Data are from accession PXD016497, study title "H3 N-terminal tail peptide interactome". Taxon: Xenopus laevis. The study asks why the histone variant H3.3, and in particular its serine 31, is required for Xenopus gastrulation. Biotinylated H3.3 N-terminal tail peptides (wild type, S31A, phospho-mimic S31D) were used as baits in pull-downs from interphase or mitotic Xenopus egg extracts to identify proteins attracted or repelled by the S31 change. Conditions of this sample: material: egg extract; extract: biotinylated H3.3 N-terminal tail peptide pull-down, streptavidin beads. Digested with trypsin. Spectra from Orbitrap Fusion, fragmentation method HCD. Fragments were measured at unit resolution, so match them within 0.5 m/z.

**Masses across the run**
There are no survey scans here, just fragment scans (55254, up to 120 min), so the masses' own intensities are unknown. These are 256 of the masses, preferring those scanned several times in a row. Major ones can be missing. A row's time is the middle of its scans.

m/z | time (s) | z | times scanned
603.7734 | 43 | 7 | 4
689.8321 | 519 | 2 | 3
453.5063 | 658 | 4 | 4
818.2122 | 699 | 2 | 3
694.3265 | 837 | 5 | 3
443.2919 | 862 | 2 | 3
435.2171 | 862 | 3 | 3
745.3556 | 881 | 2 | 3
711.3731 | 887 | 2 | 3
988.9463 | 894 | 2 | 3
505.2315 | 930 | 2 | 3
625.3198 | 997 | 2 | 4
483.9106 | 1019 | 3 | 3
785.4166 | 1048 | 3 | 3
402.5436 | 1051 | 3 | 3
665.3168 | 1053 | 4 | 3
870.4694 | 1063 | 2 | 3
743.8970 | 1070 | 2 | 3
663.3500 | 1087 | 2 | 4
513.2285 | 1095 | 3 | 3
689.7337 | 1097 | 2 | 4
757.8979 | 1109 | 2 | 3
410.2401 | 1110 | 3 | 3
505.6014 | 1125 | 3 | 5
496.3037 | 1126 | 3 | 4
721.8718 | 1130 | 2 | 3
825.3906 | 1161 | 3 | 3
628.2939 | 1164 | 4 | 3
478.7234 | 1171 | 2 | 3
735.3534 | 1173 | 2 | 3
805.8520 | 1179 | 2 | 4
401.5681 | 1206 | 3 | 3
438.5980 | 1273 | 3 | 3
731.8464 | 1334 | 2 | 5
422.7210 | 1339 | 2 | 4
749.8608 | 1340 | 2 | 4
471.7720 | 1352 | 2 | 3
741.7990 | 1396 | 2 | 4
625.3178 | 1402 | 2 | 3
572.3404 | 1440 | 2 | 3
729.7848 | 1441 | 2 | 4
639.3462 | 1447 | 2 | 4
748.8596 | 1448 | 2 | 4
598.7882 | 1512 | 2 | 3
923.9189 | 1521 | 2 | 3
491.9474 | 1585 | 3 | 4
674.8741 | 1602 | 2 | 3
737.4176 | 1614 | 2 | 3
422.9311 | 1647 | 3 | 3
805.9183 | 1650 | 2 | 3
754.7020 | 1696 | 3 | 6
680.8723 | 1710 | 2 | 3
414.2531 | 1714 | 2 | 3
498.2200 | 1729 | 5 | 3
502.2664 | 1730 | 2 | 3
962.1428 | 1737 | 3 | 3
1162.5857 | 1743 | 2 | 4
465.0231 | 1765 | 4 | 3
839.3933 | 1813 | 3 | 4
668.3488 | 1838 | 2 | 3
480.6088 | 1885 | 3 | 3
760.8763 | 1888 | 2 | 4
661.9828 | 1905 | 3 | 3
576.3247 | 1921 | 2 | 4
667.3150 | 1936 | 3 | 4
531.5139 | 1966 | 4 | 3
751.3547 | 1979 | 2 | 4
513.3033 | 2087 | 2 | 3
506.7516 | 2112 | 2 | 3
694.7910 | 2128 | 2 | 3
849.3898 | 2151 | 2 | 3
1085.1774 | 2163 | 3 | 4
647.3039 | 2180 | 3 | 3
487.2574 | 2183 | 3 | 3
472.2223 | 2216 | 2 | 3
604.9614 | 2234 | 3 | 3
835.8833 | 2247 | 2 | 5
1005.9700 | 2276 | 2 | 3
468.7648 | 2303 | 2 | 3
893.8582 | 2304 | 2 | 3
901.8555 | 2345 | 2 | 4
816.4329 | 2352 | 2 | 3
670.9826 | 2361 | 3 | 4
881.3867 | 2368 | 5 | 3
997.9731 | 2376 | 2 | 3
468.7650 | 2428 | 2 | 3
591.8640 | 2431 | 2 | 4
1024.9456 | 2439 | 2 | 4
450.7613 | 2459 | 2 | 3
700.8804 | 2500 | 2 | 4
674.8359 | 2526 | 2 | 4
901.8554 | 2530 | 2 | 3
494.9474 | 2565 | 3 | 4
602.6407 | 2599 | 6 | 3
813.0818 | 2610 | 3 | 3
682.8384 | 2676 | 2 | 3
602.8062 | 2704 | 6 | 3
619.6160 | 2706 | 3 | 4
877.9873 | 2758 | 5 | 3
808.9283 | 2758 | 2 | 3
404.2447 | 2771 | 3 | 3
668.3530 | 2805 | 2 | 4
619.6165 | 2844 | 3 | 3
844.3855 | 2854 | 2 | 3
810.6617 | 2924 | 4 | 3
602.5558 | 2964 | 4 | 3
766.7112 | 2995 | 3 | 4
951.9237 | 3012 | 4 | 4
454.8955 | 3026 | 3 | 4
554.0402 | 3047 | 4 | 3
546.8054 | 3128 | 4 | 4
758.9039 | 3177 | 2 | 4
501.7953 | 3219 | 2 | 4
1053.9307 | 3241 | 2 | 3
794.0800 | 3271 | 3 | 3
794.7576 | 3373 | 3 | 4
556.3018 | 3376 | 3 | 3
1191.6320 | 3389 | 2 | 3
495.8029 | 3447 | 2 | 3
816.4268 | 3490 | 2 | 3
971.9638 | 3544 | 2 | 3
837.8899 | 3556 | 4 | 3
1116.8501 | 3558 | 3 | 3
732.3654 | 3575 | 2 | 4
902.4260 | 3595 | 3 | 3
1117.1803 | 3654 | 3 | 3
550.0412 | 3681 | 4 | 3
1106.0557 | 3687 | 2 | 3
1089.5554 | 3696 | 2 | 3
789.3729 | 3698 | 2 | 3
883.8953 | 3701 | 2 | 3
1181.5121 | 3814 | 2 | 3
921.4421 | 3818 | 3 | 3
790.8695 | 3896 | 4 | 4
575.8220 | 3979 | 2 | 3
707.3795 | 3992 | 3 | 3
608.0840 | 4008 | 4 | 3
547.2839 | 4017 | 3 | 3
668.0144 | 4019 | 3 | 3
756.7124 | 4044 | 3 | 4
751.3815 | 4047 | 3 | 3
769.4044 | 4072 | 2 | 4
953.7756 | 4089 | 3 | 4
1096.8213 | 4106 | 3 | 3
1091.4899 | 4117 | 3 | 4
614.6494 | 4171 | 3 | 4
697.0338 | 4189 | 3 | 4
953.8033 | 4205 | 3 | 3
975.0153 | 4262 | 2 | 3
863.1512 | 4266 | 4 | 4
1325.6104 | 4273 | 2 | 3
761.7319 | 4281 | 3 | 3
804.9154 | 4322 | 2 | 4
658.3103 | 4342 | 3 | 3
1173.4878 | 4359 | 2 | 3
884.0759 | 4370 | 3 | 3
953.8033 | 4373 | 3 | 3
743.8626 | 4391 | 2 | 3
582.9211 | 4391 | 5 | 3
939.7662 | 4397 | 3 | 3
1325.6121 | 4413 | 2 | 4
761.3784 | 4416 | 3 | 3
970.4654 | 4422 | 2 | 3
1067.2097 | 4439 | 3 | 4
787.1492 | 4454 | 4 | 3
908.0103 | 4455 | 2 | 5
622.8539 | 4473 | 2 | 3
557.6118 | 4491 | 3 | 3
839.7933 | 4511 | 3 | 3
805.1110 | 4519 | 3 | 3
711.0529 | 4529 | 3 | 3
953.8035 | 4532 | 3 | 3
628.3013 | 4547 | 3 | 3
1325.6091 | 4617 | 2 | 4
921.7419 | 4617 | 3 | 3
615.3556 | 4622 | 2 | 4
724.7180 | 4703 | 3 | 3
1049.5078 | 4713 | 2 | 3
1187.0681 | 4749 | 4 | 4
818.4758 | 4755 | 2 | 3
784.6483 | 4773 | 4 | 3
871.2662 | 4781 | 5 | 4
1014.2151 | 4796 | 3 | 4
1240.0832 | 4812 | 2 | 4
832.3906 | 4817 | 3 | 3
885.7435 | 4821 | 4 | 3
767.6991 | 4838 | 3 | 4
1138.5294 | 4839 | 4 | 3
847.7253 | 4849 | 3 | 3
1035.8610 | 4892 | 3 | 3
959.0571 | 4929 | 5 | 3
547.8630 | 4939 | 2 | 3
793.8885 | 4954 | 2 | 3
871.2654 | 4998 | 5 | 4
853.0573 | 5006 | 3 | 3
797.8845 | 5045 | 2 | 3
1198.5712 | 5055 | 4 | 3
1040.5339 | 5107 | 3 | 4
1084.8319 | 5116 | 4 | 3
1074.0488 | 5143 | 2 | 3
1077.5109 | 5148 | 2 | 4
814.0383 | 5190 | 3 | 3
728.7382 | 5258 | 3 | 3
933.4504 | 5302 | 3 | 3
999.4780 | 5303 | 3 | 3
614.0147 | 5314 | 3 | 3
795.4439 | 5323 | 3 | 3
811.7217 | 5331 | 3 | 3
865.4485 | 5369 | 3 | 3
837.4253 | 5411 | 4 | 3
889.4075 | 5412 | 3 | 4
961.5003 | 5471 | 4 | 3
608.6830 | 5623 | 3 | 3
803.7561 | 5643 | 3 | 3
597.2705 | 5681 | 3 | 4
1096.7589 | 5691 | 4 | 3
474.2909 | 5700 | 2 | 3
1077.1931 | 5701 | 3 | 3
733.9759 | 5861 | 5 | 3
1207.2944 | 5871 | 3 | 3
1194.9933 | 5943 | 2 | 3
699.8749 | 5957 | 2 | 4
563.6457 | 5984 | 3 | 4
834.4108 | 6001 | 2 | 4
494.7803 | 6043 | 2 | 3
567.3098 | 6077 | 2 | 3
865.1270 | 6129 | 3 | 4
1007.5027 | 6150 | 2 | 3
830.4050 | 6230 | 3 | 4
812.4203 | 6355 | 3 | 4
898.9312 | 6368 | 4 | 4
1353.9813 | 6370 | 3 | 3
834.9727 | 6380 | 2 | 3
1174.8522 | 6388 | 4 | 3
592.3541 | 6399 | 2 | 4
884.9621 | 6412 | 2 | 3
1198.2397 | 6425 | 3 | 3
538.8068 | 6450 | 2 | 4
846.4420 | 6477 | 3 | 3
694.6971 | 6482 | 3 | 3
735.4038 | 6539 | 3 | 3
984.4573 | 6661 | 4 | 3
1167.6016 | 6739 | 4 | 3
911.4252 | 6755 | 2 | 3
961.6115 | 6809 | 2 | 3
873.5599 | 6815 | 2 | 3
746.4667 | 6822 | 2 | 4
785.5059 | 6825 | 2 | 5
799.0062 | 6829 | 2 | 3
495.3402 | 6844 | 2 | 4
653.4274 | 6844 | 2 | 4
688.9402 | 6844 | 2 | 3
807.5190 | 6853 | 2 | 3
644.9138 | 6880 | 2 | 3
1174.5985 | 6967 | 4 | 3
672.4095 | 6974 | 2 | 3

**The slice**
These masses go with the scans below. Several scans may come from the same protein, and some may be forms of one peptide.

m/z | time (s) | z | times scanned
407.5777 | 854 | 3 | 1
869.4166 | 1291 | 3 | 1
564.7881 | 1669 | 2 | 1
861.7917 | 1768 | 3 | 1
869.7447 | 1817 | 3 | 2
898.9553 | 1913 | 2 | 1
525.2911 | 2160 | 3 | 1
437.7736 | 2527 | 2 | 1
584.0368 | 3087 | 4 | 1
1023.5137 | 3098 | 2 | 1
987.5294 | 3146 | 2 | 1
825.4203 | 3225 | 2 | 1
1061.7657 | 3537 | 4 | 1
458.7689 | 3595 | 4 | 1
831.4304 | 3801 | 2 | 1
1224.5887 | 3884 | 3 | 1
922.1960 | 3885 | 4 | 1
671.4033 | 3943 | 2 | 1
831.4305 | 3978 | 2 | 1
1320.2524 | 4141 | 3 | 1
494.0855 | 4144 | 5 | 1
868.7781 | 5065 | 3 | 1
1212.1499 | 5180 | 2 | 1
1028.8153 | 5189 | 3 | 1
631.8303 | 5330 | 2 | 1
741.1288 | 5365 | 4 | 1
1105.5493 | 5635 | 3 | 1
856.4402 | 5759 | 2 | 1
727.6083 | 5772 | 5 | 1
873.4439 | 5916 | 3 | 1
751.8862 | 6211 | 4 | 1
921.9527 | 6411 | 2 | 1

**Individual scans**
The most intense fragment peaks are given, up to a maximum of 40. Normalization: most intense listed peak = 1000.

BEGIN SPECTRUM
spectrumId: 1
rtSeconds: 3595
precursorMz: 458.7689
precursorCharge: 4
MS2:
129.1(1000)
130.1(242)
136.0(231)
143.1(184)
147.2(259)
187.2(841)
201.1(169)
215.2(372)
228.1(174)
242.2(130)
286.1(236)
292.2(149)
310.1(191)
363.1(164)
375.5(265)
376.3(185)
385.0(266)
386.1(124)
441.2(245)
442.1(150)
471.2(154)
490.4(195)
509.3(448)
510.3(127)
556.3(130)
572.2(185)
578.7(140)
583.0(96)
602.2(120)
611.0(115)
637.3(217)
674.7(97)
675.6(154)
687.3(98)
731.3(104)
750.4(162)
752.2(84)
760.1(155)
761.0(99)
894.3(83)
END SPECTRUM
ID: VDVAVKELLDLKAQYK
Confidence: secure
Matched peaks: y1-H2O+ 129.1; imm Y 136.0; y1+ 147.2; a2+ 187.2; b2+ 215.2; a3+ 286.1; y2-H2O+ 292.2; y2+ 310.1; y4+ 509.3; y4+ 13C 510.3; y15+++ 578.7; y10++ 611.0; y5+ 637.3; y6+ 750.4; y13++ 760.1

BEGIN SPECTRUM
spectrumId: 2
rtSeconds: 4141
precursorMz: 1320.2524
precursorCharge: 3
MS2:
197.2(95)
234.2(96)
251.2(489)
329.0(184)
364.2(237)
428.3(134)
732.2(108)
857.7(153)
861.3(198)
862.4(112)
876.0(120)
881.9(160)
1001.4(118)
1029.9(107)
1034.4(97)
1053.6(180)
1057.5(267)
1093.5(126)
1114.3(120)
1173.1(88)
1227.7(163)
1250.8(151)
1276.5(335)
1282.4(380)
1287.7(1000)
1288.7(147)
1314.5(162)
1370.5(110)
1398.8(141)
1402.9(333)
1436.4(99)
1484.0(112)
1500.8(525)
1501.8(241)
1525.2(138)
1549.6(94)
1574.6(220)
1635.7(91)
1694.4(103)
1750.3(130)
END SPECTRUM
ID: IHINNGPDPVFATEEVNKEEQEGS(+79.97)DEEWEQVGPR
Confidence: uncertain
Competing matches: IHINNGPDPVFAT(+79.97)EEVNKEEQEGSDEEWEQVGPR (outside chance)
The site of the modification is ambiguous.
Matched peaks for the leading candidate: b2+ 251.2; y3+ 329.0; b3+ 364.2; y4+ 428.3; b8+ 861.3; b8+ 13C 862.4; y25+++ 1001.4; b10+ 1057.5; y19-H3PO4++ 1114.3; y20++ 1227.7; y33-H2O+++ 1276.5; y33+++ 1282.4; prec-H3PO4+++ 1287.7; prec-H2O+++ 1314.5; y12-H3PO4+ 1370.5; y24-H3PO4++ 1402.9; y26-H3PO4++ or y25++ 1500.8; y26++ 1549.6

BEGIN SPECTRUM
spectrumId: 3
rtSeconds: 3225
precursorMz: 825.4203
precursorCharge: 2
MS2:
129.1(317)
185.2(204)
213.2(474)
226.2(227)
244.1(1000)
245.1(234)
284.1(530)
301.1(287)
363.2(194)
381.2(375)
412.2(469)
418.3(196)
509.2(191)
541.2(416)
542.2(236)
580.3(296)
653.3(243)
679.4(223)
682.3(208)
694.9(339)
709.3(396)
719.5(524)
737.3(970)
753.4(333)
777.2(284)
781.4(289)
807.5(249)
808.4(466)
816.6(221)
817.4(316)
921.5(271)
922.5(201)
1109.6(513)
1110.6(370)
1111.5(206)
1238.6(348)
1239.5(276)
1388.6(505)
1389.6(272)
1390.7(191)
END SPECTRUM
ID: PDAQEGMLEVAKHPK
Confidence: secure
Matched peaks: y1-H2O+ 129.1; a2+ 185.2; b2+ 213.2; y2-H2O+ 226.2; y2+ 244.1; b3+ 284.1; y3-H2O+ 363.2; y3+ 381.2; b4+ 412.2; y4+ 509.2; b5+ 541.2; y5+ or b6-H2O+ 580.3; y6+ 679.4; y13++ 719.5; y14++ 777.2; y7+ 808.4; prec-H2O++ 816.6; y8+ 921.5; y8+ 13C 922.5; y10+ 1109.6; y10+ 13C 1110.6; y11+ 1238.6; y11+ 13C 1239.5; b13-H2O+ 1388.6

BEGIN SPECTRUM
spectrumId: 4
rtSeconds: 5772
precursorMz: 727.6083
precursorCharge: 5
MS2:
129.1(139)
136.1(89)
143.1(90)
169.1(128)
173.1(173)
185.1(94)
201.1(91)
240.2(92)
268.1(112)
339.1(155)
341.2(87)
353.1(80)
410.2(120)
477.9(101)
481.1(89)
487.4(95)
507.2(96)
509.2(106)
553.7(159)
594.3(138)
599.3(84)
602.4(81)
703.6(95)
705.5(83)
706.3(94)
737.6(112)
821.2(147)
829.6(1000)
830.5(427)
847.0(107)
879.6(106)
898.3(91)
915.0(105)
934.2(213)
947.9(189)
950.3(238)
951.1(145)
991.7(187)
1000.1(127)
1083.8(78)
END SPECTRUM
ID: AAPAPVAAPTPAVAVPSPAVAAVPSGVFTDVPISNIRR
Confidence: uncertain
Matched peaks: b2+ 143.1; b3+ 240.2; y8++ 477.9; b6+ 507.2; y13++ 737.6; y15++ 829.6; y18++ 950.3; y21++ 1083.8

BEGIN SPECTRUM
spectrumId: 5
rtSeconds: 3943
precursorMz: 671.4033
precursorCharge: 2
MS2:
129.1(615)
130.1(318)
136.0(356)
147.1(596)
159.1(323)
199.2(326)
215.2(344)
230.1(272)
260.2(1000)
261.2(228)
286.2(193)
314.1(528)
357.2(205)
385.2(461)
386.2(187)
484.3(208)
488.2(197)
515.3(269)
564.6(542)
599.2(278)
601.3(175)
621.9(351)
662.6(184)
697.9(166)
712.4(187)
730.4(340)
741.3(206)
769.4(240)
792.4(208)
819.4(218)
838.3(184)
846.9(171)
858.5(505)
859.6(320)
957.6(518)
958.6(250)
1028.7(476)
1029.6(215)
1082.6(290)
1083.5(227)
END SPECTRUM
Compared with scan 1, the neutral mass is about 490.25 Da lighter. The peaks in common include that scan's b2+ and y1+. Moved by the same mass: that scan's y6+ to 260.2 (y2+ here).
ID: VDVAVKELLDLK
Confidence: secure
Matched peaks: y1-H2O+ 129.1; y1+ 147.1; b2+ 215.2; y2+ 260.2; a3+ 286.2; b3+ 314.1; a4+ or y3-H2O+ 357.2; b4+ 385.2; b5+ 484.3; y4+ 488.2; y10++ 564.6; y5+ 601.3; y11++ 621.9; prec-H2O++ 662.6; y6-H2O+ 712.4; y6+ 730.4; b7+ 741.3; y7+ 858.5; y7+ 13C 859.6; y8+ 957.6; y8+ 13C 958.6; y9+ 1028.7; y9+ 13C 1029.6; b10+ 1082.6; b10+ 13C 1083.5

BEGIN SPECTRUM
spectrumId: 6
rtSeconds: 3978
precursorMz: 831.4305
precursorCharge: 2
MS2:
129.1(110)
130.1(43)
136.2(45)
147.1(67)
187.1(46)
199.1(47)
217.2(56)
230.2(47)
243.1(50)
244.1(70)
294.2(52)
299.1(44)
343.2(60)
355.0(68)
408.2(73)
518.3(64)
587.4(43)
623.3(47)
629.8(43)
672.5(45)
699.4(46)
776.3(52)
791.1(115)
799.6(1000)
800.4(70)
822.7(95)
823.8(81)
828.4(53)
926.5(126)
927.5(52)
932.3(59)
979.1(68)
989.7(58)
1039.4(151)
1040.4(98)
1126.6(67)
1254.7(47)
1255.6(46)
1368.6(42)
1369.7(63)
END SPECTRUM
ID: (+42.01)-MMGRPVLVLSQNM(+15.99)K
Confidence: secure
Matched peaks: y1-H2O+ 129.1; y1+ 147.1; y2+ 294.2; y3+ 408.2; a5+ 587.4; y5+ 623.3; prec-H2O++ 822.7; b8+ 926.5; b8+ 13C 927.5; b9+ 1039.4; b9+ 13C 1040.4; b11+ 1254.7; b11+ 13C 1255.6; b12+ 1368.6

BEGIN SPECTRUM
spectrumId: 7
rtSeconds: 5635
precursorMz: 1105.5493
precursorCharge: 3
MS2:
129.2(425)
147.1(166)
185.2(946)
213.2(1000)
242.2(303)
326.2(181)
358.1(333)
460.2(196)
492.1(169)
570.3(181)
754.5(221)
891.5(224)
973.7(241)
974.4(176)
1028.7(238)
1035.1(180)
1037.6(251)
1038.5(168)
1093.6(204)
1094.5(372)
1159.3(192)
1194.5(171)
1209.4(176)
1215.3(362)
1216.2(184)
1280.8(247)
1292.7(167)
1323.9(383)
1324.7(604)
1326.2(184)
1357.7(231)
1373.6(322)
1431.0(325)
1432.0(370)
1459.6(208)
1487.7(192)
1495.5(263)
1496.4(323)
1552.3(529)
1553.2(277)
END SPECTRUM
ID: VILEDVSMLQIKPDQFTYTSDHFDTIMK
Confidence: secure
Matched peaks: y1-H2O+ 129.2; y1+ 147.1; a2+ 185.2; b2+ 213.2; b3+ 326.2; y4+ 492.1; b5+ 570.3; y6+ 754.5; y7+ 891.5; y16++ 973.7; y17-H2O++ 1028.7; y26+++ 1035.1; y17++ 1037.6; y9+ 1093.6; y18++ 1094.5; y10+ 1194.5; y22++ 1323.9; y11+ 1357.7; y23++ 1373.6; y24++ 1431.0; y25++ 1495.5

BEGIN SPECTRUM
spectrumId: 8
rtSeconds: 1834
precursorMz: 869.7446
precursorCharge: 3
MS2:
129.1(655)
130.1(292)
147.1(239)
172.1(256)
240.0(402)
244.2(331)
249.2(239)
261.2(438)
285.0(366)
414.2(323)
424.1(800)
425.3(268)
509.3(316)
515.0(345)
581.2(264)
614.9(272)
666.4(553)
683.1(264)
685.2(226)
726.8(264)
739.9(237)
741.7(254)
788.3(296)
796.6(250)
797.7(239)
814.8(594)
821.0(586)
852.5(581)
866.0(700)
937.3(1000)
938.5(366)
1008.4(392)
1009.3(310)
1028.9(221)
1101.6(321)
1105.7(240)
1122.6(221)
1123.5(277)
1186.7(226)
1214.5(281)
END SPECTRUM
ID: GNLEKPASTEAN(+0.98)GSQNAAAEELYNK
Confidence: favoured
Competing matches: GNLEKPASTEANGSQN(+0.98)AAAEELYNK (outside chance); GNLEKPASTEANGSQ(+0.98)NAAAEELYNK (outside chance)
The site of the modification is ambiguous.
Matched peaks for the leading candidate: y1-H2O+ 129.1; y1+ 147.1; b2+ 172.1; y2+ 261.2; b3+ 285.0; b4+ 414.2; y3+ 424.1; y5+ 666.4; y8+ 937.3; y8+ 13C 938.5; y9+ 1008.4; y9+ 13C 1009.3; y10+ 1122.6

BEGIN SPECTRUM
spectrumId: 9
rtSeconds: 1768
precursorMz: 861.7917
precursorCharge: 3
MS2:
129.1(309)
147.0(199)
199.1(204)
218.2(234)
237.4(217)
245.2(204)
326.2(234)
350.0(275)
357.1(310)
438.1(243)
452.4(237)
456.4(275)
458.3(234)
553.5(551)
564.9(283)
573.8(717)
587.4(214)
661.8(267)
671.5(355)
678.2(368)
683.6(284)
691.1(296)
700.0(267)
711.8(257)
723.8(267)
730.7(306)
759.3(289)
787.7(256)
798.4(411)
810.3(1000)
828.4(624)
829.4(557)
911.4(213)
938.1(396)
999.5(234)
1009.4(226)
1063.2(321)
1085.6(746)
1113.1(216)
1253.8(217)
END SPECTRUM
ID: VVASVHASISGSSASSASSTPEVKPLK
Confidence: probable
Matched peaks: y1+ 147.0; b2+ 199.1; y3+ or b4+ 357.1; b5-H2O+ 438.1; y8++ or b5+ 456.4; y18+++ 573.8; b15-H2O++ 661.8; y7+ 810.3; y8+ 911.4; y10+ 1085.6

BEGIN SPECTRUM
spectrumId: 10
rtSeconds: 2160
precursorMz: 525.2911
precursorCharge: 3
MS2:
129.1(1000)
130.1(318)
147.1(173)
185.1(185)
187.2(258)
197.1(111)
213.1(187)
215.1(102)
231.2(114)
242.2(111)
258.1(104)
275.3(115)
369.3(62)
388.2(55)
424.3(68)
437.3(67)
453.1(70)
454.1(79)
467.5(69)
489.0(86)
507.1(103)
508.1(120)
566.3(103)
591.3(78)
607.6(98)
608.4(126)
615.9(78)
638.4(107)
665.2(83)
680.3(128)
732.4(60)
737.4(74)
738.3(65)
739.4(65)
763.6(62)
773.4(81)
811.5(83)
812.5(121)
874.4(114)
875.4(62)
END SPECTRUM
ID: LTEVASVHVYSIQK
Confidence: secure
Matched peaks: y1-H2O+ 129.1; y1+ 147.1; a2+ 187.2; b2-H2O+ 197.1; b2+ 215.1; y2-NH3+ 258.1; y2+ 275.3; y6++ 369.3; y3+ 388.2; y12+++ 454.1; y10++ 566.3; y11++ 615.9; y5+ 638.4; y12++ 680.3; y6+ 737.4; y7+ 874.4; y7+ 13C 875.4

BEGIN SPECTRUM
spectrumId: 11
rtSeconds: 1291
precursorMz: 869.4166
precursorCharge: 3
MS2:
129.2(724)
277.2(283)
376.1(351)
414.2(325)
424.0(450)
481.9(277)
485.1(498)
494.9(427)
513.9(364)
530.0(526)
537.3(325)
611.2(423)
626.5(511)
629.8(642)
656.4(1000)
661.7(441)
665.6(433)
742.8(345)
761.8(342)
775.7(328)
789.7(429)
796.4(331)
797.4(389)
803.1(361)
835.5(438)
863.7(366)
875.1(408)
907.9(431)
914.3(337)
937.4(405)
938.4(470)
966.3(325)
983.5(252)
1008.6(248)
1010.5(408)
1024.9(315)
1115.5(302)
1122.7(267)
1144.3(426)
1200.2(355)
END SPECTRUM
ID: GNLEKPASTEANGSQNAAAEELYNK
Confidence: probable
Matched peaks: b4+ 414.2; y3+ 424.0; y4+ 537.3; b15++ 742.8; b8+ 797.4; b17++ 835.5; prec-H2O+++ 863.7; y8+ 937.4; y9+ 1008.6; y10+ 1122.7

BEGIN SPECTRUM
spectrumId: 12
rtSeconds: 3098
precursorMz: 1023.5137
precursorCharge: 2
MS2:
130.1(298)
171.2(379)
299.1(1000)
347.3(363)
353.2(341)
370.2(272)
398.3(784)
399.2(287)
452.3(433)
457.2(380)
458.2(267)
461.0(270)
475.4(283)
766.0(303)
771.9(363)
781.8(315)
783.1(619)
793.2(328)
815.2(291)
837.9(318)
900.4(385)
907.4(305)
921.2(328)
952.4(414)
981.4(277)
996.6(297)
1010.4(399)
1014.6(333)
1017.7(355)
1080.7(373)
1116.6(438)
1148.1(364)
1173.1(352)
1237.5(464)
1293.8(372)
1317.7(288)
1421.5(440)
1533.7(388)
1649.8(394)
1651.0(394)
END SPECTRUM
ID: LGQVVQEMDETQNVQLSK
Confidence: probable
Matched peaks: y1-NH3+ 130.1; b2+ 171.2; b3+ 299.1; y3+ 347.3; a4+ 370.2; b4+ 398.3; b4+ 13C 399.2; y4+ 475.4; prec-H2O++ 1014.6; y12+ 1421.5

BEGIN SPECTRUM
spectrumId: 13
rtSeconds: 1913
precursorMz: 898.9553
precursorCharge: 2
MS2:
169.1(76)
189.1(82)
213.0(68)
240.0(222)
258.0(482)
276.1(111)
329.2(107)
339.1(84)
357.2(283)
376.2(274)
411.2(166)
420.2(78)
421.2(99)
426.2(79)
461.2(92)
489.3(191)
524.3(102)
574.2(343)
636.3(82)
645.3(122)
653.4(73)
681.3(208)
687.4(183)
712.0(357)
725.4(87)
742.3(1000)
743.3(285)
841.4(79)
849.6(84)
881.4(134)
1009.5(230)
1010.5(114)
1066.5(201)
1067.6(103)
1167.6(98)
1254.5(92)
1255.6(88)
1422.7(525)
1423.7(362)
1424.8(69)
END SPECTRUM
ID: STSVPASTGPAVPAPTDNK
Confidence: secure
Matched peaks: b2+ 189.1; b3-H2O+ 258.0; b3+ 276.1; b4-H2O+ 357.2; y3+ 376.2; y5+ 574.2; y6+ 645.3; y15++ 712.0; y7+ 742.3; y7+ 13C 743.3; y8+ 841.4; y10+ 1009.5; y10+ 13C 1010.5; y11+ 1066.5; y11+ 13C 1067.6; y12+ 1167.6; y13+ 1254.5; y13+ 13C 1255.6; y15+ 1422.7; y15+ 13C 1423.7

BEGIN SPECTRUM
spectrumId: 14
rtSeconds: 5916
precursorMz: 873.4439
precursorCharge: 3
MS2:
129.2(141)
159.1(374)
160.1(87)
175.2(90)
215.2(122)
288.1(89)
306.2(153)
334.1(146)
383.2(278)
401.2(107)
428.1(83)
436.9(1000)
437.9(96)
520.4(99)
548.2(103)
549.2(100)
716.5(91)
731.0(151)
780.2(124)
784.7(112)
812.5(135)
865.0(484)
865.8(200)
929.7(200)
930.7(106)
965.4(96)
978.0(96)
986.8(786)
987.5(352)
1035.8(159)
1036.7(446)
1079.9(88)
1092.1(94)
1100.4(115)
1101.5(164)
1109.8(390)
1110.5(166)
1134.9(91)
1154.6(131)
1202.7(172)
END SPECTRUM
ID: LTWFVNEGLVNGWDDPRFPTVR
Confidence: probable
Matched peaks: imm W 159.1; y1+ 175.2; b2+ 215.2; b3-H2O+ 383.2; b3+ 401.2; y7++ 436.9; y13+++ or a4+ 520.4; b4+ 548.2; y13++ 780.2; y15++ 865.0; y16++ 929.7; y17++ 986.8; y8+ 987.5; y18++ 1035.8; y19++ 1109.8; y20++ 1202.7

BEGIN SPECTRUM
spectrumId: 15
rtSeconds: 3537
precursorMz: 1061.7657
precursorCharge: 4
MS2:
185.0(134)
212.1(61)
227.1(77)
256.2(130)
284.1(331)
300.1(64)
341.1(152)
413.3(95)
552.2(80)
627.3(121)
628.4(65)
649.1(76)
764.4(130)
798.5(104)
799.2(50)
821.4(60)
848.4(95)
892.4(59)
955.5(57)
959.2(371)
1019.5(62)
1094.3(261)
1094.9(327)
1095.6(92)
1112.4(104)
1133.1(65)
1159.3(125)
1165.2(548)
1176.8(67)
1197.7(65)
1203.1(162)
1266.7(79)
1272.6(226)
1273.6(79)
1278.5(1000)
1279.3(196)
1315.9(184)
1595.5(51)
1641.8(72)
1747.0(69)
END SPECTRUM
ID: (+42.01)-AAVEPENPNPQSTEEEKETGQEIVSPDQYIKHPLQNR
Confidence: probable
Matched peaks: b2+ 185.0; a3+ 256.2; b3+ 284.1; b4+ 413.3; y5+ 627.3; y5+ 13C 628.4; y10++ 649.1; y6+ 764.4; y13++ 798.5; y14++ 848.4; y7+ 892.4; y26+++ 1019.5; y28+++ 1094.3; y19++ 1112.4; y20++ 1176.8; b23-H2O++ 1266.7

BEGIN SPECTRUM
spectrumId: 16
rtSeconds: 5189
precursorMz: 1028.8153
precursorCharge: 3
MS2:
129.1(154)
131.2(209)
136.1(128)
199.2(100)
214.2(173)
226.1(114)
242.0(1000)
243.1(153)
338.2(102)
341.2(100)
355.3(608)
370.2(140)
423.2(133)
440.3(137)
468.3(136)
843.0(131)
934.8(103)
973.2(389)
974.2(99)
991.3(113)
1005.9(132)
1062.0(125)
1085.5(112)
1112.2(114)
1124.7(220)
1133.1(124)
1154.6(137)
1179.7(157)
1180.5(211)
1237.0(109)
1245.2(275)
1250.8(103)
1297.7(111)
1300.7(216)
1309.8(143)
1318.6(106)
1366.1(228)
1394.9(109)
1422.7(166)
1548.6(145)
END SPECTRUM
ID: IQLLQLQSTDPYHDDYYYQNYFEK
Confidence: probable
Matched peaks: y1-H2O+ 129.1; imm Y 136.1; a2+ 214.2; b2+ 242.0; b3-NH3+ 338.2; b3+ 355.3; y3+ 423.2; a4+ 440.3; b4+ 468.3; y12++ 843.0; y14++ 973.2; y7+ 991.3; y17++ 1124.7; y8+ 1154.6; y19++ 1245.2

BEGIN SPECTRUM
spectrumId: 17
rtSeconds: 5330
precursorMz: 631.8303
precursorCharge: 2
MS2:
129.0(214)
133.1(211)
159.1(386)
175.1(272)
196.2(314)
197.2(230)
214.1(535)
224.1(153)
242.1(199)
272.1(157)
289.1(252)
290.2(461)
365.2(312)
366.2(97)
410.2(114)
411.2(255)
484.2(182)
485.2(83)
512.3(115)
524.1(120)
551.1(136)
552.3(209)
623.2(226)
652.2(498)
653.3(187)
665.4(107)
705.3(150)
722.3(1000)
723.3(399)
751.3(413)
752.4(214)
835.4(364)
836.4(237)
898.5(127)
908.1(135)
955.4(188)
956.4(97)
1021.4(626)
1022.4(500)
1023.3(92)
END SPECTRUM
ID: QIWLGLFDDR
Confidence: secure
Matched peaks: imm W 159.1; y1+ 175.1; a2+ 214.1; b2-H2O+ 224.1; b2+ 242.1; y2-H2O+ 272.1; y2+ 290.2; b3-H2O+ 410.2; b3-NH3+ 411.2; b4-NH3+ 524.1; y4+ 552.3; y5+ 665.4; y6-NH3+ 705.3; y6+ 722.3; y6+ 13C 723.3; y7+ 835.4; y7+ 13C 836.4; b8-H2O+ 955.4; b8-H2O+ 13C 956.4; y8+ 1021.4; y8+ 13C 1022.4

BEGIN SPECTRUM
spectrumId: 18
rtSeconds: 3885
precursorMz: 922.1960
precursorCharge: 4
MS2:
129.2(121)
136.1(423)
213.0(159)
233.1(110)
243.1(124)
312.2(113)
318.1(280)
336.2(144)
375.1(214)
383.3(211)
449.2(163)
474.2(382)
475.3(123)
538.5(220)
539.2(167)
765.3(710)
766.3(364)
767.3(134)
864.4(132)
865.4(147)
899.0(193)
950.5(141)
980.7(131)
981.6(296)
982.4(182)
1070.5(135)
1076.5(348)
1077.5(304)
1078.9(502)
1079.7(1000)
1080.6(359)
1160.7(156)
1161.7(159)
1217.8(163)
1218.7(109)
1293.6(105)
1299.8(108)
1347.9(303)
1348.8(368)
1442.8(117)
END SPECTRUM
ID: YTALLNQSTPYNYPVPVRDDGNMPDVPGHPTEK
Confidence: probable
Matched peaks: y1-H2O+ 129.2; imm Y 136.1; b3-H2O+ 318.1; b3+ 336.2; y7++ 383.3; b4+ 449.2; y4+ 474.2; y4+ 13C 475.3; y7+ 765.3; y7+ 13C 766.3; y8+ 864.4; y24+++ 899.0; y18++ 980.7; y20-NH3++ or y20-H2O++ 1070.5; y10+ 1076.5; y20++ 1078.9; y21++ 1160.7; y22++ 1217.8; y24++ 1347.9

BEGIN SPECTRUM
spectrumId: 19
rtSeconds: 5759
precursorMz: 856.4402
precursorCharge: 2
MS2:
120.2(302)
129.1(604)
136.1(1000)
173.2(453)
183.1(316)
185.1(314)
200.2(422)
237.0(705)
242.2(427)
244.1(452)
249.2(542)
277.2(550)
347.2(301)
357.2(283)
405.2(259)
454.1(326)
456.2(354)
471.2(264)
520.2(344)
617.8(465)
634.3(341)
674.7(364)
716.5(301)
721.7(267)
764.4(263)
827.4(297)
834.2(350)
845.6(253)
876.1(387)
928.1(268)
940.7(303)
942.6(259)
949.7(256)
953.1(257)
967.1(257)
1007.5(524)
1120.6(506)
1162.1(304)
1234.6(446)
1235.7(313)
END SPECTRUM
ID: IYQDLMKDINLQFA
Confidence: secure
Matched peaks: imm F 120.2; imm Y 136.1; y2+ 237.0; a2+ 249.2; b2+ 277.2; y3-H2O+ 347.2; b3+ 405.2; b4+ 520.2; b10++ 617.8; b6+ 764.4; b8+ 1007.5; b9+ 1120.6; b10+ 1234.6; b10+ 13C 1235.7

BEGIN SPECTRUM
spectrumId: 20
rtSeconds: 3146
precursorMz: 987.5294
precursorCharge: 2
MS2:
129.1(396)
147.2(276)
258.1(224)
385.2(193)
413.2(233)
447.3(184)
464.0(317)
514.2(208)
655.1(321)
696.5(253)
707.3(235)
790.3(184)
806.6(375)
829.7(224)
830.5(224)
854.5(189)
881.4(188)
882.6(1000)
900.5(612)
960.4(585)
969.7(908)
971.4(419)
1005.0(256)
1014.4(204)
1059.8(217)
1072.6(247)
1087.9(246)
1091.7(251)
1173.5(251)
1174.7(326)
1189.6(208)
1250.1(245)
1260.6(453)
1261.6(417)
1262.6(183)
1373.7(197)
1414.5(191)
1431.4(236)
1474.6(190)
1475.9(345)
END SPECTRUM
ID: VVTLSTLSTTAPTNEQGVR
Confidence: probable
Matched peaks: a4+ 385.2; b4+ 413.2; b7-H2O+ 696.5; y8+ 900.5; y9+ 971.4; y10+ 1072.6; y11+ 1173.5; y12+ 1260.6; y12+ 13C 1261.6; y13+ 1373.7; y14+ 1474.6

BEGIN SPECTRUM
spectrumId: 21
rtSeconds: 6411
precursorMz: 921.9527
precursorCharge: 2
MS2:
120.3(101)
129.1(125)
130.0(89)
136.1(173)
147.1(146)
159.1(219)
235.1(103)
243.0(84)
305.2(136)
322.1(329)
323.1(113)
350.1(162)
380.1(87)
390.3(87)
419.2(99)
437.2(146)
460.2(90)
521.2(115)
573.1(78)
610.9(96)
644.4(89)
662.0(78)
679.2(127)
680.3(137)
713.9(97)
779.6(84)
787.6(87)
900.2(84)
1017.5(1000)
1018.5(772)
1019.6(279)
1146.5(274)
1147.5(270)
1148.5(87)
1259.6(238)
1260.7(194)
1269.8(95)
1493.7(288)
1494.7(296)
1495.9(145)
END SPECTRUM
ID: WYSFLEPQLGFWNR
Confidence: probable
Matched peaks: imm Y 136.1; a2+ 322.1; b2+ 350.1; b3-H2O+ 419.2; b3+ 437.2; y5+ or b5-H2O+ 679.2; b5-NH3+ 680.3; y8+ 1017.5; y8+ 13C 1018.5; y9+ 1146.5; y10+ 1259.6; y10+ 13C 1260.7; y12+ 1493.7; y12+ 13C 1494.7

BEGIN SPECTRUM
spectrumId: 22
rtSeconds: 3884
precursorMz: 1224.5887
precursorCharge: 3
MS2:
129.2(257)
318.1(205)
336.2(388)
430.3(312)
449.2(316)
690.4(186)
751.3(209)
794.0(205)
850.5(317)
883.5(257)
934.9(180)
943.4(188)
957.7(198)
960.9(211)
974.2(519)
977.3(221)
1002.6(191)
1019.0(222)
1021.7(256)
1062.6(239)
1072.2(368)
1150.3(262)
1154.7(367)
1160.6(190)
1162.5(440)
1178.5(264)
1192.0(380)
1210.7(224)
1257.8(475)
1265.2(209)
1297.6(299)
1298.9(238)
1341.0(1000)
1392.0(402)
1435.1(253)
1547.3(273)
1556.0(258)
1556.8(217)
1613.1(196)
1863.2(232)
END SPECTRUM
ID: YTALLNQSTPYNYPVPVRDDGNMPDVPSHPADK
Confidence: probable
Matched peaks: y1-H2O+ 129.2; b3+ 336.2; y4+ 430.3; b4+ 449.2; y7+ 751.3; y8+ 850.5; y18++ 974.2; y10+ 1062.6; y20++ 1072.2; b20++ 1154.7; y22++ 1210.7; y24++ 1341.0; y26++ 1435.1; y28++ 1556.0; b29-H2O++ or b29-NH3++ 1613.1

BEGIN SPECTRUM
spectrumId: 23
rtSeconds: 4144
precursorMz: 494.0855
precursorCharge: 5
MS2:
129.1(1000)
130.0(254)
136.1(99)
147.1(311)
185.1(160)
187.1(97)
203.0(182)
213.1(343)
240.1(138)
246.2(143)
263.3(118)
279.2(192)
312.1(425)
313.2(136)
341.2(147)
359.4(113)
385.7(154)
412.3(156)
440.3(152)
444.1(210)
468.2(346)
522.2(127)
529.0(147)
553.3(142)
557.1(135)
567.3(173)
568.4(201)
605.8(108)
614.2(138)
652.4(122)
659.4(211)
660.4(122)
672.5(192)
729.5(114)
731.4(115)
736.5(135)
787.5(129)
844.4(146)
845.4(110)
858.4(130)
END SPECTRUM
ID: LKPDVVITEKGISDLAQHYLVK
Confidence: secure
Matched peaks: y1-H2O+ 129.1; imm Y 136.1; y1+ 147.1; y2+ 246.2; y3-H2O+ 341.2; y3+ 359.4; y4+ 522.2; b5+ 553.3; y16+++ 605.8; b6+ 652.4; y5+ 659.4; y12++ 672.5; y13++ 736.5; y6+ 787.5; y7+ 858.4

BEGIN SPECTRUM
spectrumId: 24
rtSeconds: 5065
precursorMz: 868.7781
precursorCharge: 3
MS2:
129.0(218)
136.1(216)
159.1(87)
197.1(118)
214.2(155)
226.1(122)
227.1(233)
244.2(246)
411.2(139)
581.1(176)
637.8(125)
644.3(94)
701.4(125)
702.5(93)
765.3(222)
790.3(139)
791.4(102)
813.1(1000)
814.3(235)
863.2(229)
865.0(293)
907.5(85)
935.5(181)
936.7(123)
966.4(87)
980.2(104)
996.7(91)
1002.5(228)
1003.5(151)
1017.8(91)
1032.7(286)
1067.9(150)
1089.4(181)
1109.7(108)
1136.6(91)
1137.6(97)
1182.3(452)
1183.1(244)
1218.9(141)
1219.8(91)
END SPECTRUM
ID: QIWLGLFDDRSSAIPDFRDPQK
Confidence: probable
Competing matches: QIWLGLFDDRSSAIPDFRDQPK (outside chance)
These differ by one swap of neighbours.
Matched peaks for the leading candidate: y1-H2O+ 129.0; imm W 159.1; a2+ 214.2; y4++ 244.2; b3-NH3+ 411.2; y6+ 790.3; y15-H2O++ 865.0; y8+ 1002.5; y8+ 13C 1003.5; y18++ 1032.7; y19++ 1089.4; y20++ 1182.3

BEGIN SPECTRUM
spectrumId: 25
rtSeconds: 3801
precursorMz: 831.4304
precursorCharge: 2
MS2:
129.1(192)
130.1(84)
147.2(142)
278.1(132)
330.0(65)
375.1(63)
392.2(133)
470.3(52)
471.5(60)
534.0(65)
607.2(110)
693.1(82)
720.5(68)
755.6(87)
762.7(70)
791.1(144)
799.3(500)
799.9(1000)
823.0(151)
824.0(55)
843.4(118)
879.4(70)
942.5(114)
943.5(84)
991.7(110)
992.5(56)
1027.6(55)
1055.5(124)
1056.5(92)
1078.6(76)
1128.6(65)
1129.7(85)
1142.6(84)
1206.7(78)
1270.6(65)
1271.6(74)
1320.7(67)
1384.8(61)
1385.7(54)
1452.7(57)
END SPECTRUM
ID: (+42.01)-MM(+15.99)GRPVLVLSQNMK
Confidence: favoured
Competing matches: (+42.01)-M(+15.99)MGRPVLVLSQNMK (outside chance)
The site of the modification is ambiguous.
Matched peaks for the leading candidate: y1-H2O+ 129.1; y1+ 147.2; y2+ 278.1; y3-NH3+ 375.1; y3+ 392.2; y5+ 607.2; b12++ 693.1; y6+ 720.5; b7+ 843.4; b8+ 942.5; b8+ 13C 943.5; a9+ 1027.6; b9+ 1055.5; b9+ 13C 1056.5; y10+ 1128.6; b10+ 1142.6; b11+ 1270.6; b12+ 1384.8; b12+ 13C 1385.7

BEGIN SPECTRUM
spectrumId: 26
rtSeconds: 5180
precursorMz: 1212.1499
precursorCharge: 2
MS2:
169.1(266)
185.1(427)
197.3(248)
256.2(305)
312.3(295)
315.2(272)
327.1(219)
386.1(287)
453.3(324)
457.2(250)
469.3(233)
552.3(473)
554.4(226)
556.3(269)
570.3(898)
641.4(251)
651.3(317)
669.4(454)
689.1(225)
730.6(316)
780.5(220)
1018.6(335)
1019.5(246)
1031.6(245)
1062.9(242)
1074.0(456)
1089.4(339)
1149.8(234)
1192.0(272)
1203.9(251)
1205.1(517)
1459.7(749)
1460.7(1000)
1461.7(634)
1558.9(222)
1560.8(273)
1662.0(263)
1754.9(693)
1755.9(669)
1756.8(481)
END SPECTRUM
ID: no reliable match

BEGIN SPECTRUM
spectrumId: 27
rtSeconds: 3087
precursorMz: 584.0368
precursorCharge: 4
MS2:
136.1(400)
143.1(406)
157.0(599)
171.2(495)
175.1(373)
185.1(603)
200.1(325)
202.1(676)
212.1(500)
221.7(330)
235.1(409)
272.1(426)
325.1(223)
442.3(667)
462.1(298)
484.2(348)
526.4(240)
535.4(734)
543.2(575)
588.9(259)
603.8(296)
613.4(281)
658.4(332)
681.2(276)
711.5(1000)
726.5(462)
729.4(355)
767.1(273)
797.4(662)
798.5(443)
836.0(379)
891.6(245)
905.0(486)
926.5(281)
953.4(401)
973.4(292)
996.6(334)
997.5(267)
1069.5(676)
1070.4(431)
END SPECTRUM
ID: SNPNIHFSVMHPGWADTPAVR
Confidence: secure
Matched peaks: y1-H2O+ 157.0; y1+ 175.1; b2+ 202.1; y4++ 221.7; y5++ 272.1; y4+ 442.3; b5+ or y10-H2O++ 526.4; y10++ 535.4; y5+ 543.2; y11++ 603.8; y6+ 658.4; b12++ 681.2; y19+++ 711.5; y7+ 729.4; y15++ 836.0; b9+ 996.6; b9+ 13C 997.5; y10+ 1069.5; y10+ 13C 1070.4

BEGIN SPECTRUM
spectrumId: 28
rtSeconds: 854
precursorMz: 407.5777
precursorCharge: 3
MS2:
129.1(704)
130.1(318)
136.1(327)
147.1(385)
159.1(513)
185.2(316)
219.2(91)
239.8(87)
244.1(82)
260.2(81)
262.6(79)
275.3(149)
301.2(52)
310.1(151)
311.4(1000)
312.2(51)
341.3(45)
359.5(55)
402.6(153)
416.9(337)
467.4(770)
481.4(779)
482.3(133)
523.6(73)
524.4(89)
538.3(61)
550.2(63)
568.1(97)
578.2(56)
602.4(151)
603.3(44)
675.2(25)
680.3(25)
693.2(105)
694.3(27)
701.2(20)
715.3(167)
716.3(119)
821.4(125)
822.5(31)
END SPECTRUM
ID: no confident match

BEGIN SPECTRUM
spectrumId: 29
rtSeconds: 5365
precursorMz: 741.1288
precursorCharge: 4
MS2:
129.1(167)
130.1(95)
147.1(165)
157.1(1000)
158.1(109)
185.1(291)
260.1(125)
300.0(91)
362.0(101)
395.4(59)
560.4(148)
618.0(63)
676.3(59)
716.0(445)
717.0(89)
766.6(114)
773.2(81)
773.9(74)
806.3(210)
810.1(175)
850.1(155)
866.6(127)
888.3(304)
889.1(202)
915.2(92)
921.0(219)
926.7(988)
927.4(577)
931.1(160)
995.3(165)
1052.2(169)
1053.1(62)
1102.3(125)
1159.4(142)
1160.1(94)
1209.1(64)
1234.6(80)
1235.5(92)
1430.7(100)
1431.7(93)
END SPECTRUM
ID: ALDDMVNTLKEISTPVDTNDRELMLK
Confidence: secure
Matched peaks: y1-H2O+ 129.1; y1+ 147.1; a2+ 157.1; b2+ 185.1; y2+ 260.1; b3+ 300.0; y6++ 395.4; y9++ 560.4; y10++ 618.0; b13++ 716.0; y13++ or b14++ 766.6; y20+++ 773.2; y14++ 810.1; y22+++ 850.1; y15++ 866.6; y23+++ 888.3; y24+++ 926.7; y16++ 931.1; y17++ 995.3; y19++ 1102.3; y20++ 1159.4; y21++ 1209.1; y10+ 1234.6; y12+ or b13+ 1430.7

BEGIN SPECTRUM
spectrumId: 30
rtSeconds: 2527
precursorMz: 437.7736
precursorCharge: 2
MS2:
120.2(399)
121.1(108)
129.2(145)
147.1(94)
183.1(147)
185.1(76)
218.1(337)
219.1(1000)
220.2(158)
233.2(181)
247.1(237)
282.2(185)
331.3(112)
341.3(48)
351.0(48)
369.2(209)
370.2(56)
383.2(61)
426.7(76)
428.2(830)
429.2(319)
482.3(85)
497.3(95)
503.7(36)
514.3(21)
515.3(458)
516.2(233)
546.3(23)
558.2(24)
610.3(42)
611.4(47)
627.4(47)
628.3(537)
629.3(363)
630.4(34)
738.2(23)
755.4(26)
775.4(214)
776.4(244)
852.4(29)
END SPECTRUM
ID: VFISPLAK
Confidence: secure
Matched peaks: imm F 120.2; y1+ 147.1; y2+ 218.1; a2+ 219.1; b2+ 247.1; y3+ 331.3; y4+ 428.2; y5-H2O+ 497.3; y5+ 515.3; y6-H2O+ 610.3; y6-NH3+ 611.4; y6+ 628.3; y7+ 775.4

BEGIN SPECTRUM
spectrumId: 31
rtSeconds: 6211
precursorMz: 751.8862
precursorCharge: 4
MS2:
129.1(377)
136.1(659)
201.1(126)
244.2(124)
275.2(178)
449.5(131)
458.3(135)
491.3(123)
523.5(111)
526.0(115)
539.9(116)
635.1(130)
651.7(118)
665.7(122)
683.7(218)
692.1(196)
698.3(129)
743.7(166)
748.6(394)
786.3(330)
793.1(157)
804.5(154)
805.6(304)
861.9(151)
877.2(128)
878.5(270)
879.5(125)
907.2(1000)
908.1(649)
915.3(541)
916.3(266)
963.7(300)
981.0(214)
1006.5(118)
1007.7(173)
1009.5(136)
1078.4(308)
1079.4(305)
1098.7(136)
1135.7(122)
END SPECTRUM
ID: GRQEDAEEYLGFILNGLHEEMLALKK with an M+1 precursor
Confidence: probable
Matched peaks: y1-H2O+ 129.1; imm Y 136.1; y2+ 275.2; b8++ 458.3; b9++ 539.9; y11++ 635.1; y12++ 692.1; b12++ 698.3; y13++ 748.6; b7+ 786.3; y15++ 878.5; y16++ 907.2; b8+ 915.3; b8+ 13C 916.3; y17++ 963.7; b9+ 1078.4; y9+ 1098.7

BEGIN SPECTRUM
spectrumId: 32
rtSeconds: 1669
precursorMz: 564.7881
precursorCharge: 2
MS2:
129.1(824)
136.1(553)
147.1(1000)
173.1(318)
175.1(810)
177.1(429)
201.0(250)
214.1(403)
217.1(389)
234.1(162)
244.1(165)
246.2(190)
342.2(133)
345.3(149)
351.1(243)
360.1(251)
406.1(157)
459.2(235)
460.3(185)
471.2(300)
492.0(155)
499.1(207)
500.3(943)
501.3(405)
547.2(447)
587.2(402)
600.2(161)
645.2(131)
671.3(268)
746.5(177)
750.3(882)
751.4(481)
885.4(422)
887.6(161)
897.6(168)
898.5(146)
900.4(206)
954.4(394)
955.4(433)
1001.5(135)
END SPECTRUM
ID: SSGFYQNVVK
Confidence: secure
Matched peaks: y1-H2O+ 129.1; imm Y 136.1; y1+ 147.1; b2+ 175.1; y2+ 246.2; y3+ 345.3; a4+ 351.1; y4+ 459.2; y5+ 587.2; y6+ 750.3; y6+ 13C 751.4; y7+ 897.6; y8+ 954.4

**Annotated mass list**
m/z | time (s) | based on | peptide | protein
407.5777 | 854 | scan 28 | unknown | -
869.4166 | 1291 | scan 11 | GNLEKPASTEANGSQNAAAEELYNK | eprs1.L
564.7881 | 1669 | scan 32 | SSGFYQNVVK | wars1.L
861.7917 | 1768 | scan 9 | VVASVHASISGSSASSASSTPEVKPLK | agfg1.L
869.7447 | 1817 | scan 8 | GNLEKPASTEAN(+0.98)GSQNAAAEELYNK (site uncertain) | eprs1.L
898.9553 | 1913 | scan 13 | STSVPASTGPAVPAPTDNK | agfg1.L
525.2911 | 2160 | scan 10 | LTEVASVHVYSIQK | DNA polymerase delta subunit 3 (A0A974DRV8)
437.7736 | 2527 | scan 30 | VFISPLAK | a variant or close relative of dlat.L
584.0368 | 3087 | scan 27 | SNPNIHFSVMHPGWADTPAVR | dhrs12.L
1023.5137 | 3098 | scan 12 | LGQVVQEMDETQNVQLSK | vps37b.L
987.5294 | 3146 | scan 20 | VVTLSTLSTTAPTNEQGVR | zc3h10.L
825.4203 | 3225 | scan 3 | PDAQEGMLEVAKHPK | a variant or close relative of eprs1.L
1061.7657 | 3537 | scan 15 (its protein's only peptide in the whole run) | (+42.01)-AAVEPENPNPQSTEEEKETGQEIVSPDQYIKHPLQNR | eif4e.L (rests on one peptide)
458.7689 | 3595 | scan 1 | VDVAVKELLDLKAQYK | eprs1.L
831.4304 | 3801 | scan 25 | (+42.01)-MM(+15.99)GRPVLVLSQNMK (site uncertain) | cct3
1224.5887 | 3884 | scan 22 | YTALLNQSTPYNYPVPVRDDGNMPDVPSHPADK | ndufa3.S
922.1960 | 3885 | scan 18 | YTALLNQSTPYNYPVPVRDDGNMPDVPGHPTEK | a variant or close relative of ndufa3.S
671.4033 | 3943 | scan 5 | VDVAVKELLDLK | eprs1.L
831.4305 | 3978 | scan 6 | (+42.01)-MMGRPVLVLSQNM(+15.99)K | cct3
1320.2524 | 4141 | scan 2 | IHINNGPDPVFATEEVNKEEQEGS(+79.97)DEEWEQVGPR (uncertain) | usp10-a, if the peptide is right
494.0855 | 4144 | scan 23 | LKPDVVITEKGISDLAQHYLVK | cct3
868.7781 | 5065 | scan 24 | QIWLGLFDDRSSAIPDFRDPQK | agfg1.L
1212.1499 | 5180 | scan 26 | unknown | -
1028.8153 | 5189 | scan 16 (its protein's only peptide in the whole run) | IQLLQLQSTDPYHDDYYYQNYFEK | patl1 (rests on one peptide)
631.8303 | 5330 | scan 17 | QIWLGLFDDR | agfg1.L
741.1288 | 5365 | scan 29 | ALDDMVNTLKEISTPVDTNDRELMLK | cct3
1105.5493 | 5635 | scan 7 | VILEDVSMLQIKPDQFTYTSDHFDTIMK | eprs1.L
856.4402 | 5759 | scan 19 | IYQDLMKDINLQFA | Sulfotransferase (Q6INL4)
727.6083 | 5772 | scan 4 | AAPAPVAAPTPAVAVPSPAVAAVPSGVFTDVPISNIRR (uncertain) | dlat.L, if the peptide is right
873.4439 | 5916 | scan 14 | LTWFVNEGLVNGWDDPRFPTVR | a variant or close relative of eprs1.L
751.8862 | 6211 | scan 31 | GRQEDAEEYLGFILNGLHEEMLALKK with an M+1 precursor | usp10-a (or a close relative)
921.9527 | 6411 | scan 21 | WYSFLEPQLGFWNR | eprs1.L

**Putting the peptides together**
- Scans 1, 3, 5, 7, 8, 11, 14 and 21: 7 peptides of Bifunctional glutamate/proline--tRNA ligase (eprs1.L, A0A8J1KP01) or of its close relatives.
- Scans 6, 23, 25 and 29: 3 peptides of T-complex protein 1 subunit gamma (cct3, P50143). These scans cover residues 1-14, 128-153 and 284-305 of its 547 residues.
- Scans 9, 13, 17 and 24: 4 peptides of Arf-GAP domain and FG repeat-containing protein 1 isoform X3 (agfg1.L, A0A8J0VDJ3). These scans cover residues 91-112, 135-161 and 309-327 of its 514 residues.
- Scans 18 and 22: 2 peptides of NADH dehydrogenase [ubiquinone] 1 alpha subcomplex subunit 3 (ndufa3.S, A0A974CDT0) or of its close relatives.